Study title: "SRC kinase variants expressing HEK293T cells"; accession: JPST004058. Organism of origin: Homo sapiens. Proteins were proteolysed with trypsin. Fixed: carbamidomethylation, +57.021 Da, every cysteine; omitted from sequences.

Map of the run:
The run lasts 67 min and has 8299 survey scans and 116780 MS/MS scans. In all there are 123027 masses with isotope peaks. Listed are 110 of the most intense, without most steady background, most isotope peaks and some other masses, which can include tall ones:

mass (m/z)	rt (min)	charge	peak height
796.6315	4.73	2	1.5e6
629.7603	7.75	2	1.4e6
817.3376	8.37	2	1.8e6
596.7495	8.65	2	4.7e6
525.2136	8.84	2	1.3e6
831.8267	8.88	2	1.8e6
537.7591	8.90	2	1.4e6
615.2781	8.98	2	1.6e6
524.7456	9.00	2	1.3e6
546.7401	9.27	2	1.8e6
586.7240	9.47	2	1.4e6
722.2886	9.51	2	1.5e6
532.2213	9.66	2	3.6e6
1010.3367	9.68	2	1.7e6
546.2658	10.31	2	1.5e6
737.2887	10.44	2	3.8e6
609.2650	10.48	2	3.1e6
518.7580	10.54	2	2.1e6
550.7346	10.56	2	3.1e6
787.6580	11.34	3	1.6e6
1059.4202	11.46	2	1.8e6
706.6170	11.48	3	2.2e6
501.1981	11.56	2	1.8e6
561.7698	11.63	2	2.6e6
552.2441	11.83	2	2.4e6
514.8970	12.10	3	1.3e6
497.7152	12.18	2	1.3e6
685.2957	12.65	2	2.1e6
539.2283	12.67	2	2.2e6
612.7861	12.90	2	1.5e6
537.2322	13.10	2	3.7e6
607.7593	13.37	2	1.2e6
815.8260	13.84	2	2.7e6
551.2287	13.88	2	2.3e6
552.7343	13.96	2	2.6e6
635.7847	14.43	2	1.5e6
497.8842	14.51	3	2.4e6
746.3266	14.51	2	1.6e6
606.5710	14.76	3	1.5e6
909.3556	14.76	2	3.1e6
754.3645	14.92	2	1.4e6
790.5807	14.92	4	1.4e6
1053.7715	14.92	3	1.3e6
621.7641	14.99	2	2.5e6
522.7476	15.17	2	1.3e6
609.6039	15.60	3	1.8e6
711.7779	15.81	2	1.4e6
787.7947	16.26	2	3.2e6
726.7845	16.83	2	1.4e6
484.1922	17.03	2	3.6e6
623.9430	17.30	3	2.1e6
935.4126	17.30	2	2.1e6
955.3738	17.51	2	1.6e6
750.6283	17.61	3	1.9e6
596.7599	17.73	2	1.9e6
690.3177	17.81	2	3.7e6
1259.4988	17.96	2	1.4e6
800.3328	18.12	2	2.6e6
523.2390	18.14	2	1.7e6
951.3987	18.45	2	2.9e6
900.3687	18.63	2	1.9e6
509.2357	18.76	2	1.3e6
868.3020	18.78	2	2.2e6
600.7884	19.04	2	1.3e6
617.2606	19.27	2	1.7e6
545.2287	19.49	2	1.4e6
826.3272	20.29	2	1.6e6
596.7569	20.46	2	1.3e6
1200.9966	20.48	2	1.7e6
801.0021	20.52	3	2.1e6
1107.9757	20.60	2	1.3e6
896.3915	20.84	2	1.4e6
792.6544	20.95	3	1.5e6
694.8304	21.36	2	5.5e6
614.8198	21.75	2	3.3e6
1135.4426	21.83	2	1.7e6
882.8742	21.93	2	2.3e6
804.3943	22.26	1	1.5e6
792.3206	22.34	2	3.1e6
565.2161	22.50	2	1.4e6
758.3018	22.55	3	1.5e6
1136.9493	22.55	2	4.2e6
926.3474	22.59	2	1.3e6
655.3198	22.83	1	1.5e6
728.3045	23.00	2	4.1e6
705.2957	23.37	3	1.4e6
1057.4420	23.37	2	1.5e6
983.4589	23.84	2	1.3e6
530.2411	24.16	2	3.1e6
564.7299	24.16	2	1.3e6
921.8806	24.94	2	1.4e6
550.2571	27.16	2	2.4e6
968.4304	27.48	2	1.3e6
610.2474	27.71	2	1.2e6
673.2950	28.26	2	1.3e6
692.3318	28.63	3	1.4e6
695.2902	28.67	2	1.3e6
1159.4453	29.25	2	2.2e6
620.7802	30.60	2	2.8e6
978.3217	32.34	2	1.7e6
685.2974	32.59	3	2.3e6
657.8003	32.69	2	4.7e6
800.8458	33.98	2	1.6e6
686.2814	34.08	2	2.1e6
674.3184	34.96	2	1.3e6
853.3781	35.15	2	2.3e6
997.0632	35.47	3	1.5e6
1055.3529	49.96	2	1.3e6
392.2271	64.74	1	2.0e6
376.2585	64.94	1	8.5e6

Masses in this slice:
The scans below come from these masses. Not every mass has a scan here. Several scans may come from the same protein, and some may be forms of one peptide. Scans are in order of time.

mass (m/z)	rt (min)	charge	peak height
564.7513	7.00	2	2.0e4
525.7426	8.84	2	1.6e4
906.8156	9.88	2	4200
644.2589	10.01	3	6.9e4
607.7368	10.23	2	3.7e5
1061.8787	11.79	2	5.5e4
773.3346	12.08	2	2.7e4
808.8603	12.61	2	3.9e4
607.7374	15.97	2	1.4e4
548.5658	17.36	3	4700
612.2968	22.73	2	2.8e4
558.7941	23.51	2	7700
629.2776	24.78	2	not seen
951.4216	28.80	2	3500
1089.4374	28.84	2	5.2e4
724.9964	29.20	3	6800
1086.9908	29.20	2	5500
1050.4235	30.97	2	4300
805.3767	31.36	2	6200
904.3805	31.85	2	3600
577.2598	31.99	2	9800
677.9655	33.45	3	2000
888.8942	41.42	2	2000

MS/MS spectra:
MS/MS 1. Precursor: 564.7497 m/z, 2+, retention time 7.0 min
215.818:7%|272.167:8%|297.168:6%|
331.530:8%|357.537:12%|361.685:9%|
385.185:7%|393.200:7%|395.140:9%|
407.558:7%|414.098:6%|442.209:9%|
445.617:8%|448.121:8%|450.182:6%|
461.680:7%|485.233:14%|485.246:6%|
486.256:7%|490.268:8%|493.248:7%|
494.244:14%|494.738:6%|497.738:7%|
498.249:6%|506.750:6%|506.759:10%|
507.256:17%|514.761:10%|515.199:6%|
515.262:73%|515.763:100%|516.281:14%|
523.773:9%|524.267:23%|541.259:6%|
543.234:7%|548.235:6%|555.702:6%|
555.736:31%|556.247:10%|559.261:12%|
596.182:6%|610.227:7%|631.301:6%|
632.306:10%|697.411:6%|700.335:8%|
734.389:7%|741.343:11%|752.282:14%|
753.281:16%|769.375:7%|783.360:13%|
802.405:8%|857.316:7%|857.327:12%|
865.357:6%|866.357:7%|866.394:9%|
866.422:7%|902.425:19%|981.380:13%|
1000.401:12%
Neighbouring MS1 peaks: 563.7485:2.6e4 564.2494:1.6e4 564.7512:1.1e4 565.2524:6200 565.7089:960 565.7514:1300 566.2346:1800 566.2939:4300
Peak annotations:
272.167 y2+ +PR
631.301 y5+ +TEE
450.182 y7++ +TS(ph)
1000.401 y8+ +T
857.327 b7+
700.335 y6-H3PO4+
902.425 y8-H3PO4+
515.763 prec-H3PO4++
555.736 prec-H2O++
556.247 prec-NH3++
Putative peptide: KTTS(ph)TEEPR
Estimated confidence: 0.80

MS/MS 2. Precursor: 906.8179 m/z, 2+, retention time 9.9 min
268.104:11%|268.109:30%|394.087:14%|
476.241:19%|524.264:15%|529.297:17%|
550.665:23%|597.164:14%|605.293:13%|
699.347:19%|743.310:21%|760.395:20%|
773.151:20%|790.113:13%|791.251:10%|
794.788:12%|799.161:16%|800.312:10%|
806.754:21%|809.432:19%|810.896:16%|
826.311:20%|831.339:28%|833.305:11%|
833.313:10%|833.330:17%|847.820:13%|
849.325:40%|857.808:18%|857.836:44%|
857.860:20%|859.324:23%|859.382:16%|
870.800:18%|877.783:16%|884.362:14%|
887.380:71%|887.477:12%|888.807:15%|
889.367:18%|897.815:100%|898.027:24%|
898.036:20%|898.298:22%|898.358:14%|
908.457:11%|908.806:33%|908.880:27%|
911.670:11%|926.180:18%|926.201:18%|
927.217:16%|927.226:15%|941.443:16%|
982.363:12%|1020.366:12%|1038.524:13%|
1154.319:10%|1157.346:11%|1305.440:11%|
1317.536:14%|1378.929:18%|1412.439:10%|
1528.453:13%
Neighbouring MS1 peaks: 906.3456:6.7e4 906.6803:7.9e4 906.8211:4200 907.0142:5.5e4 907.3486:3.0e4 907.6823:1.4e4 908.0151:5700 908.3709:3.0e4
Peak annotations: no assignments
Putative peptide: no confident match

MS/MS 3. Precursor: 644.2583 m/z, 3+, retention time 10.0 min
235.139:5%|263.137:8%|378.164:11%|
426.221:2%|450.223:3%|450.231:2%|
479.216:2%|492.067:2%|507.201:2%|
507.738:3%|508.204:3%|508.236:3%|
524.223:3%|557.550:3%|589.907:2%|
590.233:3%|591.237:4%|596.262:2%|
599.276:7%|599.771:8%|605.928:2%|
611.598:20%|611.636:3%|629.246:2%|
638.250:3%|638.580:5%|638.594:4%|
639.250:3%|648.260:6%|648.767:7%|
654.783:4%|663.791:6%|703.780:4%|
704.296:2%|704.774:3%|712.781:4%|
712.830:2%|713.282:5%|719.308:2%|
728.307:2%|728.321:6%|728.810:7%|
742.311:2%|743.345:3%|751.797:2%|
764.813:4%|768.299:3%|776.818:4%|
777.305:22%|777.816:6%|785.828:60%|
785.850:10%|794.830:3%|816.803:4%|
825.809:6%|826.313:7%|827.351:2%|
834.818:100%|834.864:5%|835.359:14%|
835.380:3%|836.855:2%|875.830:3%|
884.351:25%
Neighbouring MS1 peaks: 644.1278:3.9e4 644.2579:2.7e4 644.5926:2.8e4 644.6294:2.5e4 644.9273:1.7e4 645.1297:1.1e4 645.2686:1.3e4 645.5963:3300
Peak annotations:
596.262 y4+
777.305 y10++
834.818 y11++ +D
884.351 y12++ +V
263.137 b2+ +YV
378.164 b3+ +D
728.307 y10-H3PO4++
768.299 y10-H2O++
785.828 y11-H3PO4++
825.809 y11-H2O++
826.313 y11-NH3++
835.359 y12-H3PO4++
875.830 y12-NH3++
611.598 prec-H3PO4+++
638.250 prec-H2O+++
638.580 prec-NH3+++
Putative peptide: YVDT(ph)YKY(ph)LEEEYR
Estimated confidence: 0.40
Runners-up: YVDTY(ph)KY(ph)LEEEYR (0.30); YVDT(ph)Y(ph)KYLEEEYR (0.10); YVDTYKY(ph)LEEEY(ph)R (0.05)

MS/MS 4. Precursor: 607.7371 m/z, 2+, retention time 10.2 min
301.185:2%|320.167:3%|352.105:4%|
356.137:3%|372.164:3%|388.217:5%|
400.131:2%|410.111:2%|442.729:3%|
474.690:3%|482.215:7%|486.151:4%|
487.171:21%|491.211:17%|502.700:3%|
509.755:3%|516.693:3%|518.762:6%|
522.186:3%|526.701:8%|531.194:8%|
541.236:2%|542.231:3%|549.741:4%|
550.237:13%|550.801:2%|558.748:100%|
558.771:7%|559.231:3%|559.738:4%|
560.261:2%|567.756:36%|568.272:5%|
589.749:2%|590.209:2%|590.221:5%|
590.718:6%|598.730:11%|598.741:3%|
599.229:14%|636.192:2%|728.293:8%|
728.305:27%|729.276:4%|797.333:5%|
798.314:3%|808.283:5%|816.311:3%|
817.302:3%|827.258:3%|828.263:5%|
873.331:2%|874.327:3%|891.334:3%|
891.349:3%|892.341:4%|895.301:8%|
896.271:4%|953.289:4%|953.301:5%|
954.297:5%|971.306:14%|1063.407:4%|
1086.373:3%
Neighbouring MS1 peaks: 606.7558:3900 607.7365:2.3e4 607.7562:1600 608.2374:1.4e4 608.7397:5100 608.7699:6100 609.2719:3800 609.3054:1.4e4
Peak annotations:
301.185 y3+ +GPK
388.217 y4+ +S
728.305 y6+ +PY(ph)
895.301 y7+ +S(ph)
320.167 b2+ +YR
487.171 b3+ +S(ph)
827.258 b5+ +PY(ph)
971.306 b7+ +SG
486.151 b7++
356.137 y6-NH3++
797.333 y7-H3PO4+
729.276 b5-H3PO4+
816.311 b6-H3PO4+
896.271 b6-H2O+
873.331 b7-H3PO4+
953.301 b7-H2O+
954.297 b7-NH3+
558.748 prec-H3PO4++
598.730 prec-H2O++
599.229 prec-NH3++
Putative peptide: YRS(ph)PY(ph)SGPK
Estimated confidence: 0.99

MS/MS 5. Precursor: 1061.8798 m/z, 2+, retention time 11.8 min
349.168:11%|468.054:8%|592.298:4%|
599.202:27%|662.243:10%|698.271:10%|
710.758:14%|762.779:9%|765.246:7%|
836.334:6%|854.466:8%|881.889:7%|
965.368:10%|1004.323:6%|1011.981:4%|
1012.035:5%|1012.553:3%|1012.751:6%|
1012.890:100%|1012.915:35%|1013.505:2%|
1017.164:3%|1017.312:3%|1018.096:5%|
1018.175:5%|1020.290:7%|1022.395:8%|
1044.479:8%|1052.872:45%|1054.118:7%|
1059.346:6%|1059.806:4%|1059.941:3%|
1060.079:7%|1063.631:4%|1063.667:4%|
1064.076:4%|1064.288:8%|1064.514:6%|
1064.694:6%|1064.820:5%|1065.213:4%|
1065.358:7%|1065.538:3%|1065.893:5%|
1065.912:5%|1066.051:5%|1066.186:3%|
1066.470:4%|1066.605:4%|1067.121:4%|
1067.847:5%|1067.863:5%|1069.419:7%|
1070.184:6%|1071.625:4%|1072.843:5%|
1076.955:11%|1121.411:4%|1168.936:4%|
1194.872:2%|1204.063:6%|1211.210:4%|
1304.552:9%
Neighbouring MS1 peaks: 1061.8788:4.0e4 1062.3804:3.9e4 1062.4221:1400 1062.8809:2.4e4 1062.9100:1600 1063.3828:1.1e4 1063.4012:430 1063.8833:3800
Peak annotations:
349.168 y3+ +DSK
836.334 y7+
762.779 y12++
599.202 b6+
710.758 y11-NH3++
1012.890 prec-H3PO4++
1052.872 prec-H2O++
Putative peptide: (pyro)-QNGSNDSDRYS(ph)DNEEDSK
Estimated confidence: 0.25
Runners-up: (pyro)-QNGSNDS(ph)DRYSDNEEDSK (0.20); (pyro)-QNGSNDSDRY(ph)SDNEEDSK (0.10)

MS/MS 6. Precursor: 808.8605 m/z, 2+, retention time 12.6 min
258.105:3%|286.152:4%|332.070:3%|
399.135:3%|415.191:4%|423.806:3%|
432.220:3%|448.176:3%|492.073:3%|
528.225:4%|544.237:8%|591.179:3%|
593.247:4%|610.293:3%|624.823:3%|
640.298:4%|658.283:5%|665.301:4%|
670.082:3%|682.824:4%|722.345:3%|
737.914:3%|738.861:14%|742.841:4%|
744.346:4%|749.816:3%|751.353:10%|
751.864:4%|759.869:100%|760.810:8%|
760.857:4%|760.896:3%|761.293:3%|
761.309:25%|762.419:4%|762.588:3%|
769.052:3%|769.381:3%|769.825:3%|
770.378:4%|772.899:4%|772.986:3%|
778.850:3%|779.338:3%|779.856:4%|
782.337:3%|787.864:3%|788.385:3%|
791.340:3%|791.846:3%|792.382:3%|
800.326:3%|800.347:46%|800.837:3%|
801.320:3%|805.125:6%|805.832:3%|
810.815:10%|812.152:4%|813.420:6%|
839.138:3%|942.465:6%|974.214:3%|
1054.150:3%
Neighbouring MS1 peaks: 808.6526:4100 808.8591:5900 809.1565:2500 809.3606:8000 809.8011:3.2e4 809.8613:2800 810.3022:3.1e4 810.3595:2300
Peak annotations:
432.220 y3+ +QER
286.152 b2+ +RE
415.191 b3+ +E
544.237 b4+ +E
813.420 b6+ +LR
942.465 b7+ +E
593.247 b8++ +Y(ph)
640.298 b5-NH3+
759.869 prec-H3PO4++
800.347 prec-NH3++
Putative peptide: REEELREY(ph)QER
Estimated confidence: 0.99

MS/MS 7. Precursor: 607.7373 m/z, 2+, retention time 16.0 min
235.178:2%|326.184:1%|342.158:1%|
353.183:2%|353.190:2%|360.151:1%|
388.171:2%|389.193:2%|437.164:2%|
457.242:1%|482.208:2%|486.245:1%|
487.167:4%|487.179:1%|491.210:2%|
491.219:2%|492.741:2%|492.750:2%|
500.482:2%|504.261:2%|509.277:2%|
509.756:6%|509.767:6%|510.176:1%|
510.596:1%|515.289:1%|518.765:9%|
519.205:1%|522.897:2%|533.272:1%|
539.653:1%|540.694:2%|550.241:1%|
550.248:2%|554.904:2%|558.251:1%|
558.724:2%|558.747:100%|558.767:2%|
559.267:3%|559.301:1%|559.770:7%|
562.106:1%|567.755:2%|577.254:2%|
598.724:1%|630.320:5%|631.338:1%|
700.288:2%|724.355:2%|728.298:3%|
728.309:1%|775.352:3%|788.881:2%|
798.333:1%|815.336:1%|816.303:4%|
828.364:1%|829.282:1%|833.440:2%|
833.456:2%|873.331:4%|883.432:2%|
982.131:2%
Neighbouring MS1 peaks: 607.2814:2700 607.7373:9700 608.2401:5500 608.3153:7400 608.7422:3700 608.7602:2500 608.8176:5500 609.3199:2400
Peak annotations:
728.298 y6+
487.167 b3+ +YRS(ph)
533.272 y5-H3PO4+
630.320 y6-H3PO4+
389.193 b3-H3PO4+
486.245 b4-H3PO4+
816.303 b6-H3PO4+
873.331 b7-H3PO4+
437.164 b7-H3PO4++
558.747 prec-H3PO4++
598.724 prec-H2O++
Putative peptide: YRS(ph)PYS(ph)GPK
Estimated confidence: 0.90
Runners-up: Y(ph)RSPYS(ph)GPK (0.05)

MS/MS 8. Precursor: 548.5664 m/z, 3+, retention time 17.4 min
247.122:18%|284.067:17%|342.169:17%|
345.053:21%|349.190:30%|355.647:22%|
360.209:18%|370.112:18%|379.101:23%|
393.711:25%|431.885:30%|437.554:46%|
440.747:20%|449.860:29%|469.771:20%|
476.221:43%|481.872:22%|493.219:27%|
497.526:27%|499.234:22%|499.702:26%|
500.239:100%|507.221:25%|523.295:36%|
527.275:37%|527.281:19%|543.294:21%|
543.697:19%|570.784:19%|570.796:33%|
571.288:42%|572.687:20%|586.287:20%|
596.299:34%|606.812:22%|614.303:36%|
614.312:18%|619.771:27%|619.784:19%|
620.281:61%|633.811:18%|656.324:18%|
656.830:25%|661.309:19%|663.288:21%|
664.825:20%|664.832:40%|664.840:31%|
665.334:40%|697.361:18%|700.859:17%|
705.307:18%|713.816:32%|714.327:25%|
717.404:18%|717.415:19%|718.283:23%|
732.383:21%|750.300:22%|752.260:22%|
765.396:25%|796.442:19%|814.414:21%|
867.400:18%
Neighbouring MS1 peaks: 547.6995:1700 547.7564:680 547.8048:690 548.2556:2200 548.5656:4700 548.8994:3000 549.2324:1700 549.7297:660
Peak annotations:
697.361 y6+
349.190 y6++
619.784 y11++
663.288 y12++ +S
713.816 y13++ +T
527.275 y10-H3PO4++
570.796 y11-H3PO4++
614.303 y12-H3PO4++
664.832 y13-H3PO4++
705.307 y13-NH3++
665.334 y13-H3PO4++ isotope
Putative peptide: GCTSSSSLS(ph)PPRGDR
Estimated confidence: 0.65
Runners-up: GCTSSSS(ph)LSPPRGDR (0.15); GCTSSS(ph)SLSPPRGDR (0.10)

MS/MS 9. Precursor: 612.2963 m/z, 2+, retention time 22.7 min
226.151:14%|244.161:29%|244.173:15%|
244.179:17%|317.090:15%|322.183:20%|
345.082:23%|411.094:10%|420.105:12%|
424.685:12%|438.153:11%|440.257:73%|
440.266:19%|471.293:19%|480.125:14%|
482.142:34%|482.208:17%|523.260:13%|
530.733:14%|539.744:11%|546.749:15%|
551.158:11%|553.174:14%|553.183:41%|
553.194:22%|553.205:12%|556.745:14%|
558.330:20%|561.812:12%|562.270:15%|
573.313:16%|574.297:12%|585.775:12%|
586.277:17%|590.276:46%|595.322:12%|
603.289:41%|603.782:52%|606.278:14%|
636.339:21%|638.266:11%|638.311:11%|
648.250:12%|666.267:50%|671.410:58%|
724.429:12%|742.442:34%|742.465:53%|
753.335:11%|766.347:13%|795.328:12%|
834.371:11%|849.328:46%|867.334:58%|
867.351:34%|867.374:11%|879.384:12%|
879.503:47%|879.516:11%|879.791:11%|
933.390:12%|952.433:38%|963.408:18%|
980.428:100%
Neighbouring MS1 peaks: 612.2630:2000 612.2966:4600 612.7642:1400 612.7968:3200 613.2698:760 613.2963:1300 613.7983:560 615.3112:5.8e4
Peak annotations:
471.293 y4+
558.330 y5+ +S
671.410 y6+ +L
742.442 y7+ +A
879.503 y8+ +H
440.257 y8++
345.082 b2+ +TY(ph)
482.142 b3+ +H
553.183 b4+ +A
666.267 b5+ +L
867.334 b7+ +SN
980.428 b8+ +L
724.429 y7-H2O+
648.250 b5-H2O+
849.328 b7-H2O+
963.408 b8-NH3+
482.208 b8-NH3++
530.733 b9-NH3++
317.090 a2+
952.433 a8+
603.289 prec-H2O++
603.782 prec-NH3++
Putative peptide: TY(ph)HALSNLPK
Estimated confidence: 0.99

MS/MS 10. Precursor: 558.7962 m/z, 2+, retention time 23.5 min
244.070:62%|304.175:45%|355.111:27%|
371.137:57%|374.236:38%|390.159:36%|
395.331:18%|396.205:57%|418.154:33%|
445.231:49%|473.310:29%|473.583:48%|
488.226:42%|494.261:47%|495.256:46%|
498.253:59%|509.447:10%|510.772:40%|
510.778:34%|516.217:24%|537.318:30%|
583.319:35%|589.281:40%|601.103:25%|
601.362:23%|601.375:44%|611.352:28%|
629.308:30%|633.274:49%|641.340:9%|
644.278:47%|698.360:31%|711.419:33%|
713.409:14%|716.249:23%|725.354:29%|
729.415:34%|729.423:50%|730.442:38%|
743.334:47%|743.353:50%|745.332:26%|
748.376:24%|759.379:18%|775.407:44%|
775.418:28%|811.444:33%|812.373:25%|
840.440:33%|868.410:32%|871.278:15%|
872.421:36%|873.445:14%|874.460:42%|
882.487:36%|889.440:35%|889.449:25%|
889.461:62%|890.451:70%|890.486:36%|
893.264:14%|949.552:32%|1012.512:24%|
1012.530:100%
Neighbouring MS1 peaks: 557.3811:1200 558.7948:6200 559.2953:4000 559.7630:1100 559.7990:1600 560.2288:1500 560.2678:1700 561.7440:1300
Peak annotations:
374.236 y3+ +NIK
473.310 y4+ +V
601.362 y5+ +Q
729.423 y6+ +Q
889.461 y7+ +C
445.231 y7++
516.217 b4+
644.278 b5+ +Q
743.353 b6+ +V
872.421 y7-NH3+
371.137 b3-NH3+
488.226 a4+
Putative peptide: NICQQVNIK
Estimated confidence: 0.99

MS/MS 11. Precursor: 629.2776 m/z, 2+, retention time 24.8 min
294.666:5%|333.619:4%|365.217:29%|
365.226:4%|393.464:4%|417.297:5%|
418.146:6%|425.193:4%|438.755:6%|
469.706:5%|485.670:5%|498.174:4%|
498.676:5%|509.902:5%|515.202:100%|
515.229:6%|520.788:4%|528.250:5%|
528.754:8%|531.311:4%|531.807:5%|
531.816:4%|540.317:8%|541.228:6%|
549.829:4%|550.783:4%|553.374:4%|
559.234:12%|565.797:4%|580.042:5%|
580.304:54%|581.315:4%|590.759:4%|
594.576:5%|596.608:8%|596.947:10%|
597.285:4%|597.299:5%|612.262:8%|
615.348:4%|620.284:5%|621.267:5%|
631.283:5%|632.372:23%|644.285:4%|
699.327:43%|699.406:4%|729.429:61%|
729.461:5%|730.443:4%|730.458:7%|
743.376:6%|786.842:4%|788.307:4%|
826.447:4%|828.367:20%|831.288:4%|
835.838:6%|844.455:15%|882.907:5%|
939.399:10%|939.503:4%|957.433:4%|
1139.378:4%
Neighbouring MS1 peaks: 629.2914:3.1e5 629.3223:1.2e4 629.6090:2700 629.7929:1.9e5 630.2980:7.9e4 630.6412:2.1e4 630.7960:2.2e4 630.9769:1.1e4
Peak annotations:
418.146 y2+ +Y(ph)R
515.202 y3+ +P
699.327 y5+ +AI
828.367 y6+ +E
528.250 y8++ +VQ
559.234 b5+
498.174 y3-NH3+
939.399 y7-NH3+
469.706 y7-H2O++
541.228 b5-H2O+
612.262 b6-H2O+
620.284 prec-H2O++
Putative peptide: SDVQEAIPY(ph)R
Estimated confidence: 0.99

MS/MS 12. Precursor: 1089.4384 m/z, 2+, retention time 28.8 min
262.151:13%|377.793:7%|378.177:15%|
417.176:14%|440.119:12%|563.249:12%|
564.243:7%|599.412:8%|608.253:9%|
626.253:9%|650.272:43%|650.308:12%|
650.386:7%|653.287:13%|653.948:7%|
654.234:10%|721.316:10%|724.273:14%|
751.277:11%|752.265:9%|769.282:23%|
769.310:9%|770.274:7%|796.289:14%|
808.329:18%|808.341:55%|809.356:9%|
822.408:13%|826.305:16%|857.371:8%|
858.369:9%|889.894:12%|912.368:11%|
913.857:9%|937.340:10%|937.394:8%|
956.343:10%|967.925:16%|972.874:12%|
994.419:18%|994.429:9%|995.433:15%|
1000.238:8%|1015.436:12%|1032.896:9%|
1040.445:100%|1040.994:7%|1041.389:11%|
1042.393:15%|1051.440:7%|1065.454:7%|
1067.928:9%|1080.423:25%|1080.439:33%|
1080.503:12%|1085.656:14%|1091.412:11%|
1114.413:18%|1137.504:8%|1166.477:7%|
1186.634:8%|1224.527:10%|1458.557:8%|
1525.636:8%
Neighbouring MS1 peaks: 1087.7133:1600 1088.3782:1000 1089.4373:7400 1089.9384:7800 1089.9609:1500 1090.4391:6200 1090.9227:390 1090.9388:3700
Peak annotations:
262.151 y2+ +SR
563.249 y5+ +GED
650.272 y6+ +S
721.316 y7+ +A
808.341 y8+ +S
994.419 y9+ +W
1065.454 y10+ +A
440.119 b4+
769.282 b7+ +TLD
826.305 b8+ +G
1042.393 b10+ +ES
889.894 y18-NH3++
751.277 b7-H2O+
857.371 b9-H3PO4+
937.340 b9-H2O+
1015.436 b11-H3PO4+
1040.445 prec-H3PO4++
1080.423 prec-H2O++
Putative peptide: S(ph)QSGTLDGESAAWSASGEDSR
Estimated confidence: 0.90
Runners-up: SQS(ph)GTLDGESAAWSASGEDSR (0.05)

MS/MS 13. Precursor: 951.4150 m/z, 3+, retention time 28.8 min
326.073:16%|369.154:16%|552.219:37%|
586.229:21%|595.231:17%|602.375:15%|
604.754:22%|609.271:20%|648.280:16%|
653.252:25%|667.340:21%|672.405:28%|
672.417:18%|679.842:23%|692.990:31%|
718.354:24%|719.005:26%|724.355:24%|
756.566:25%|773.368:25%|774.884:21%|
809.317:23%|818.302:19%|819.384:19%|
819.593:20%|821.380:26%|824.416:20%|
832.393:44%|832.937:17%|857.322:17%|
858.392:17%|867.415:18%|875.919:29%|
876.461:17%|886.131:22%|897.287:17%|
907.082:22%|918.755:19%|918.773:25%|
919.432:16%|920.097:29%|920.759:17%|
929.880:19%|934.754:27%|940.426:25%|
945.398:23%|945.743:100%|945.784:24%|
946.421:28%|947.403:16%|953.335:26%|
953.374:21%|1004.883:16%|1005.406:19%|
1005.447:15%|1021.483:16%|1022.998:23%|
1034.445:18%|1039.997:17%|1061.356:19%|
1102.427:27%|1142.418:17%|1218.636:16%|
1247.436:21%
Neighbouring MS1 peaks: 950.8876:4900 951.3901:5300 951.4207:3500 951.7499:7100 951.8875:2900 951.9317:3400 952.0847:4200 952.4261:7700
Peak annotations:
609.271 y5+
1102.427 y10+
595.231 y11++ +S
672.405 b6+
1218.636 b12+
667.340 b13++ +D
724.355 b15++ +GG
774.884 b16++ +T
832.393 b17++ +D
875.919 b18++ +S
586.229 y11-H2O++
918.755 prec-H3PO4+++
945.398 prec-H2O+++
945.743 prec-NH3+++
Putative peptide: KVPYLASSPSTSDGGTDSPGTAS(ph)PS(ph)PTK
Estimated confidence: 0.65
Runners-up: KVPYLASSPSTSDGGTDSPGT(ph)ASPS(ph)PTK (0.10); KVPYLASSPSTSDGGTDSPGTAS(ph)PSPT(ph)K (0.10)

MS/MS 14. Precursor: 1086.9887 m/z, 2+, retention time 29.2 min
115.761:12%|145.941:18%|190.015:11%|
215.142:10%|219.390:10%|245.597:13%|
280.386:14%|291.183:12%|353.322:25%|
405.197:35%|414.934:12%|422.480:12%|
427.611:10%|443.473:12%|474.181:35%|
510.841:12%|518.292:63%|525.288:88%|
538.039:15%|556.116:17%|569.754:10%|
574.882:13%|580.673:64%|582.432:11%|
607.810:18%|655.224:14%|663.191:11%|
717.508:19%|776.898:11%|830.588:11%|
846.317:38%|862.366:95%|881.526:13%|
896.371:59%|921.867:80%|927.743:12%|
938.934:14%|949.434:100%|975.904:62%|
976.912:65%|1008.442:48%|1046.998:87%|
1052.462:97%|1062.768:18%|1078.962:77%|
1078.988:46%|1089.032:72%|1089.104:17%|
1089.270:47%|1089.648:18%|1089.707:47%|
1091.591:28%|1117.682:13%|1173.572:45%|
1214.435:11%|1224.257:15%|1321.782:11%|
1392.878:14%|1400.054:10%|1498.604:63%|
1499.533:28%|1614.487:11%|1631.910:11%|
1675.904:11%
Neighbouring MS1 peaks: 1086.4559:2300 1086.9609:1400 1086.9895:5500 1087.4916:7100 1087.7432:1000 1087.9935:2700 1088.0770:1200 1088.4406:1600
Peak annotations:
405.197 y3+ +EEK
518.292 y4+ +L
949.434 y8+
1008.442 b9+
Putative peptide: AVTSGHY(ph)VLSESQSELEEK
Estimated confidence: 0.55
Runners-up: WRTCCAAAAAPSAARS(ph)ASAR selected as M+1 (0.05)

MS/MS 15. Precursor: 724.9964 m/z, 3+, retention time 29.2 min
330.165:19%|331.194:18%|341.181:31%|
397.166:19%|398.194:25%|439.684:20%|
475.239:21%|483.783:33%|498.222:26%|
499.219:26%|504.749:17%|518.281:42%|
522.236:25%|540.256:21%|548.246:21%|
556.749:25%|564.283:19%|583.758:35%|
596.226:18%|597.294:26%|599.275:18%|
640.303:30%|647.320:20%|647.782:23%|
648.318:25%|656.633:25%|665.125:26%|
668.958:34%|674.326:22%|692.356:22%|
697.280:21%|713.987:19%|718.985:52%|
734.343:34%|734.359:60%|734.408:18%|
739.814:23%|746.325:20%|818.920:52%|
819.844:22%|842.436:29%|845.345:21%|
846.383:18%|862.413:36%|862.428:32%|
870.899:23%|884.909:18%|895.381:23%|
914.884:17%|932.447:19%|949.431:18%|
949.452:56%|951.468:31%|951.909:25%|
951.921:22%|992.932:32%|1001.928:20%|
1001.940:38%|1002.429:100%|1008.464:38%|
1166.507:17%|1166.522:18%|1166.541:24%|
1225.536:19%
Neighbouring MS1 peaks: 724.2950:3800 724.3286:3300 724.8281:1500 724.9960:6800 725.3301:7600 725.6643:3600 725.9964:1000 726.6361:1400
Peak annotations:
518.281 y4+
647.320 y5+ +E
734.359 y6+ +S
862.413 y7+ +Q
949.452 y8+ +S
1001.940 y17++
895.381 b8+
1008.464 b9+ +L
548.246 b10++ +S
884.909 b16++
949.431 b17++ +E
992.932 y17-H2O++
341.181 b4-H2O+
819.844 b15-NH3++
718.985 prec-H2O+++
330.165 internal LSE
Putative peptide: AVTSGHY(ph)VLSESQSELEEK
Estimated confidence: 0.99

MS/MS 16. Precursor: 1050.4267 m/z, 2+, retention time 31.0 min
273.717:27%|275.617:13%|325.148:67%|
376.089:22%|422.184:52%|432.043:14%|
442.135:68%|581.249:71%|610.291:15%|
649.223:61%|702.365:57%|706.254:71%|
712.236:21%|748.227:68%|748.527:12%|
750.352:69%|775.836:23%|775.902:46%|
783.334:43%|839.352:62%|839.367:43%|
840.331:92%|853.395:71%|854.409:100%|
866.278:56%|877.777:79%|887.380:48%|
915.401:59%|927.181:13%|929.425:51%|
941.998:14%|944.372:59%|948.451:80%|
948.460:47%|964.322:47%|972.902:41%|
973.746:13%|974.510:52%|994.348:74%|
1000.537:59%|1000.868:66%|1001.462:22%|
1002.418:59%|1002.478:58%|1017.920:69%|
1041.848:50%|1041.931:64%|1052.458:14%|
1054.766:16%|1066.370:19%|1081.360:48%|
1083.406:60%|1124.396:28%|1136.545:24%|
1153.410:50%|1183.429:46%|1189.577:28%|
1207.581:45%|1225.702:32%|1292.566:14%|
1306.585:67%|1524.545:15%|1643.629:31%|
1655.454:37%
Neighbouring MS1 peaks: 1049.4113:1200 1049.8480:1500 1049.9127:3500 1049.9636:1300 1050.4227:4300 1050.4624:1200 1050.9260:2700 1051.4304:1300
Peak annotations:
422.184 y3+ +SCR
948.460 y9+
1136.545 y11+ +ST
1207.581 y12+ +A
964.322 b7+
1189.577 y12-H2O+
Putative peptide: EM(ox)FPY(ph)EASTPTGISASCR
Estimated confidence: 0.90

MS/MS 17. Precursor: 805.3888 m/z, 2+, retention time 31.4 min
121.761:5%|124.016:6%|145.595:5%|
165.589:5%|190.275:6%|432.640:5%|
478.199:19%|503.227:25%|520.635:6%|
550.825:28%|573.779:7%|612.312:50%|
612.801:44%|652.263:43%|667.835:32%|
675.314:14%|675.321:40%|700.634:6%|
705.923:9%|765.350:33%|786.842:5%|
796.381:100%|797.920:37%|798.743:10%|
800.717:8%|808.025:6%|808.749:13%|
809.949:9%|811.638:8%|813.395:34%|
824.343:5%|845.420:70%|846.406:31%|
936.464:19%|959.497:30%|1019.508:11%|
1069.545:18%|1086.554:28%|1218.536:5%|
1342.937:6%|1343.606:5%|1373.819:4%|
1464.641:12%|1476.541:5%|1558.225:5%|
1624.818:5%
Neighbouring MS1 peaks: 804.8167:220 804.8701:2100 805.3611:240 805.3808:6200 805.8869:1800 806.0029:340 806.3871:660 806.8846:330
Peak annotations:
503.227 y3+ +Y(ph)LK
675.314 y5+ +TA
845.420 y7+ +AV
1086.554 y9+ +QL
612.312 y10++ +H
652.263 b5+
765.350 b6+ +L
1069.545 y9-NH3+
667.835 y11-NH3++
796.381 prec-H2O++
Putative peptide: EEQHQLAVTAY(ph)LK
Estimated confidence: 0.99

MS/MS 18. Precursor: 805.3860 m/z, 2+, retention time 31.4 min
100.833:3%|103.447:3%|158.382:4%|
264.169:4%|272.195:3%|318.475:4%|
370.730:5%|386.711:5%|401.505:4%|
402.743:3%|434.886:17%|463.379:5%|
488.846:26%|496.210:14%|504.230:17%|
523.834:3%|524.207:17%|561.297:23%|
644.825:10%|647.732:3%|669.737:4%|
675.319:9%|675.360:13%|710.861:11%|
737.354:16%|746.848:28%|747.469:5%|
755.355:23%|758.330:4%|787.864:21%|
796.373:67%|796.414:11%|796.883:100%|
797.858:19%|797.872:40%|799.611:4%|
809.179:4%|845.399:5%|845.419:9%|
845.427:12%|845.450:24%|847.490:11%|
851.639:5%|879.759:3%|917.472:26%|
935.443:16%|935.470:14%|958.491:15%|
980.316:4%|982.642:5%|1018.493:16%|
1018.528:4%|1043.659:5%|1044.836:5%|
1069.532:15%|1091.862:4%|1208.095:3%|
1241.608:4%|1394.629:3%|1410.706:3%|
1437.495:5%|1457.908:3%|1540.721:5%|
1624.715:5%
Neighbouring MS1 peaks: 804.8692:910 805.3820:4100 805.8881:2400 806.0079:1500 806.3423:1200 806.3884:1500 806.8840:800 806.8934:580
Peak annotations:
675.319 y5+
845.419 y7+ +AV
958.491 y8+ +L
524.207 b4+
935.470 b8+
1069.532 y9-NH3+
1018.493 b9-H2O+
796.373 prec-H2O++
796.883 prec-NH3++
Putative peptide: EEQHQLAVTAY(ph)LK
Estimated confidence: 0.90

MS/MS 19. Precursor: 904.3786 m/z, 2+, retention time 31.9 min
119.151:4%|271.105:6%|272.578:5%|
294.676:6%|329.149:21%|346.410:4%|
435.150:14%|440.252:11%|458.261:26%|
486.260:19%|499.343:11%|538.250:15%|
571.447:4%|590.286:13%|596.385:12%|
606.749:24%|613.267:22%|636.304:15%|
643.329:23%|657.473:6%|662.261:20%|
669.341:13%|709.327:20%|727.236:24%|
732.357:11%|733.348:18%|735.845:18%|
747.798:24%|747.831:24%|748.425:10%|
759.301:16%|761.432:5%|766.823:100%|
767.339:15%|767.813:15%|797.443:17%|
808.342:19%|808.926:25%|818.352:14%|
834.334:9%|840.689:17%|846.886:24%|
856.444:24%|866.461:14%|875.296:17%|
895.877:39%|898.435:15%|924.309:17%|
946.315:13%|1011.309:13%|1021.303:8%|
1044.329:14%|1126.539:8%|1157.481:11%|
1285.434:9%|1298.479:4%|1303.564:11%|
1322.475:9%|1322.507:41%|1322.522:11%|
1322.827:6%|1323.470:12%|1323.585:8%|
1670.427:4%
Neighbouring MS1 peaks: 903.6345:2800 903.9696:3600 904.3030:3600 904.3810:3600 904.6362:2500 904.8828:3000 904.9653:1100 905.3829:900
Peak annotations:
590.286 y5+
1011.309 y8+ +S(ph)SS(ph)
1322.507 y11+ +PTI
766.823 y13++ +PL
486.260 b5+
797.443 b8+ +PTI
808.342 y14-H2O++
866.461 b9-H3PO4+
458.261 a5+
895.877 prec-NH3++
Putative peptide: SSTPLPTIS(ph)SS(ph)AENTR
Estimated confidence: 0.35
Runners-up: SSTPLPTISS(ph)S(ph)AENTR (0.20); SSTPLPTIS(ph)S(ph)SAENTR (0.15); SSTPLPTISSS(ph)AENT(ph)R (0.05)

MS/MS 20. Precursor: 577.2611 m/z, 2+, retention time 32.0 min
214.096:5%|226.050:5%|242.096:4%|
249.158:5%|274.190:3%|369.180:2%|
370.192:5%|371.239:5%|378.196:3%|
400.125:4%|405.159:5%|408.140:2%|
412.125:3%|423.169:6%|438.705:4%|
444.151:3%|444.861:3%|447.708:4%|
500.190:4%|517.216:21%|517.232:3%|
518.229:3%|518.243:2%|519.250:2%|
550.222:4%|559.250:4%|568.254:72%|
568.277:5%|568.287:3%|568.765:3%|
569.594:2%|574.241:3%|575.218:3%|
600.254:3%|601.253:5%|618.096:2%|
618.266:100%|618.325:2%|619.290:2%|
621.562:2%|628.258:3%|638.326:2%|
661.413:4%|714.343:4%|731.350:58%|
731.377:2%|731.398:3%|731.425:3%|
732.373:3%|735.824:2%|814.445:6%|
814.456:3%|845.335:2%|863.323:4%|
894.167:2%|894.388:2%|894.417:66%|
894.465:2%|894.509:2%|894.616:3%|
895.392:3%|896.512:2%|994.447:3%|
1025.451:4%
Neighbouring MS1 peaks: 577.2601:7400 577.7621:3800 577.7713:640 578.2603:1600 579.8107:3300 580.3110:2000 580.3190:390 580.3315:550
Peak annotations:
274.190 y2+ +VR
517.216 y3+ +Y(ph)
618.266 y4+ +T
731.350 y5+ +I
894.417 y6+ +Y
447.708 y6++
1025.451 y7+ +M
423.169 b3+ +QMY
500.190 y3-NH3+
600.254 y4-H2O+
438.705 y6-H2O++
242.096 b2-H2O+
405.159 b3-H2O+
518.243 b4-H2O+
619.290 b5-H2O+
568.254 prec-H2O++
444.151 internal TY(ph)V
Putative peptide: QMYITY(ph)VR
Estimated confidence: 0.99

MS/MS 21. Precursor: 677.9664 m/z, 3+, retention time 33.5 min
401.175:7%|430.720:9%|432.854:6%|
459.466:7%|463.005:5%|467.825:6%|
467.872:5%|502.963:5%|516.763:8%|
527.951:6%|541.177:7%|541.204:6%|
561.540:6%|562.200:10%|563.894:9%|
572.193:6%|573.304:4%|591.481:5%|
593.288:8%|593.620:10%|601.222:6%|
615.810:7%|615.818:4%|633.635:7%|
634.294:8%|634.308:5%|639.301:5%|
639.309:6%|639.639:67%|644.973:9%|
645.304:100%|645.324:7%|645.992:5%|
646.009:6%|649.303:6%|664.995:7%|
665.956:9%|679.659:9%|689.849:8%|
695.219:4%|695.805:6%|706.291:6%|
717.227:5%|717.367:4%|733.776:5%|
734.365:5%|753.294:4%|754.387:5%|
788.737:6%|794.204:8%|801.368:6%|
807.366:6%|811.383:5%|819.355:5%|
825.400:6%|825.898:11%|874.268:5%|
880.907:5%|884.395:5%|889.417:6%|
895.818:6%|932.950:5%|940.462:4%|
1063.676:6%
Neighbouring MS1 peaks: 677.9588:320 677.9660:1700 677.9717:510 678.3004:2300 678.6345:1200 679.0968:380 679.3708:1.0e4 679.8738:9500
Peak annotations:
516.763 y9++
825.400 y14++
889.417 y15++ +Q
593.288 y15+++
932.950 y16++ +S
880.907 y15-NH3++
645.304 prec-H3PO4+++
593.620 y15+++ isotope
825.898 y14++ isotope
Putative peptide: S(ph)SQEM(ox)ARNEQEGSKVQK
Estimated confidence: 0.30
Runners-up: SS(ph)QEM(ox)ARNEQEGSKVQK (0.05)

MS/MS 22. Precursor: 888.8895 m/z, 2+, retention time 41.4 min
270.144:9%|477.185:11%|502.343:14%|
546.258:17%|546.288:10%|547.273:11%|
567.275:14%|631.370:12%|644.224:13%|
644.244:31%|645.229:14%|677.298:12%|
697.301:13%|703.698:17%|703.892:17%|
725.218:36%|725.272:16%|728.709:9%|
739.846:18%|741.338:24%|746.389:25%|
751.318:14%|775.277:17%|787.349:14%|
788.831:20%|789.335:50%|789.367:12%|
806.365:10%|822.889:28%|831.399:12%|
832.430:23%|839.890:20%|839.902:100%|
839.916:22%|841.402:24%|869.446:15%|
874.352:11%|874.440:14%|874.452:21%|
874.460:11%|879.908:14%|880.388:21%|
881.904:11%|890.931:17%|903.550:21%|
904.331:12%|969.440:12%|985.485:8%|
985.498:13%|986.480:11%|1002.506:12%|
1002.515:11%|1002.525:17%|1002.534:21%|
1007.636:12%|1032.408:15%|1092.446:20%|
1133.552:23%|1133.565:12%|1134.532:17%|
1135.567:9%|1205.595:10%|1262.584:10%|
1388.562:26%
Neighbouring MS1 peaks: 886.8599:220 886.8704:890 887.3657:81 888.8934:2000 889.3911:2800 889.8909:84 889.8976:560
Peak annotations:
631.370 y5+
746.389 y6+ +D
874.452 y7+ +Q
1002.506 y8+ +Q
1133.552 y9+ +M
567.275 y9++
1262.584 y10+ +E
788.831 y12++ +S(ph)F
644.224 b5+
775.277 b6+ +M
1388.562 b11+
985.485 y8-NH3+
739.846 y12-H3PO4++
270.144 b3-H3PO4+
546.258 b5-H3PO4+
677.298 b6-H3PO4+
839.902 prec-H3PO4++
880.388 prec-NH3++
Putative peptide: SLS(ph)FEMQQDELIEK
Estimated confidence: 0.90
Runners-up: S(ph)LSFEMQQDELIEK (0.05)

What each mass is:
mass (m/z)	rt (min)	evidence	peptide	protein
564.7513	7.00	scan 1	KTTS(ph)TEEPR (uncertain)	VPS13D, if the peptide is right
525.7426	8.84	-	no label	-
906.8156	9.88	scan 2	no label	-
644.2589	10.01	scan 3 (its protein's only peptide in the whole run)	YVDT(ph)YKY(ph)LEEEYR (site uncertain)	LYST (rests on one peptide)
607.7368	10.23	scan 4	YRS(ph)PY(ph)SGPK	RBM39
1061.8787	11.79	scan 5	(pyro)-QNGSNDSDRYS(ph)DNEEDSK (only a guess)	TMPO, if the peptide is right
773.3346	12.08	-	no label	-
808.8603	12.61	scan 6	REEELREY(ph)QER	EIF3A
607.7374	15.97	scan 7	YRS(ph)PYS(ph)GPK (site uncertain)	RBM39
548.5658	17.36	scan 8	GCTSSSSLS(ph)PPRGDR (site uncertain)	RNPC3
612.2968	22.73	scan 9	TY(ph)HALSNLPK	PSMD11
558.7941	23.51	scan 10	NICQQVNIK	EIF3A
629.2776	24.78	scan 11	SDVQEAIPY(ph)R	N4BP2
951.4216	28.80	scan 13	KVPYLASSPSTSDGGTDSPGTAS(ph)PS(ph)PTK (site uncertain)	KCTD3
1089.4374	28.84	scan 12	S(ph)QSGTLDGESAAWSASGEDSR (site uncertain)	TSC2
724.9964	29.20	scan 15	AVTSGHY(ph)VLSESQSELEEK	PRDM10
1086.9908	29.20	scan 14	AVTSGHY(ph)VLSESQSELEEK (uncertain)	PRDM10, if the peptide is right
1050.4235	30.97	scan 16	EM(ox)FPY(ph)EASTPTGISASCR	TMPO
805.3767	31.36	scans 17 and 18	EEQHQLAVTAY(ph)LK	EIF3A
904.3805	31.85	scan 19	SSTPLPTIS(ph)SS(ph)AENTR (only a guess)	TMPO, if the peptide is right
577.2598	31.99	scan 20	QMYITY(ph)VR	NOC2L
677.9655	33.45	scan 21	S(ph)SQEM(ox)ARNEQEGSKVQK (only a guess)	XIRP2, if the peptide is right
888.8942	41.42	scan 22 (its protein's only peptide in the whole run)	SLS(ph)FEMQQDELIEK (site uncertain)	IVNS1ABP (rests on one peptide)

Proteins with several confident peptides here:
- Scans 6, 10, 17 and 18: 3 peptides of Eukaryotic translation initiation factor 3 subunit A (EIF3A, Q14152). These scans cover residues 76-84, 547-559 and 837-847 of its 1382 residues.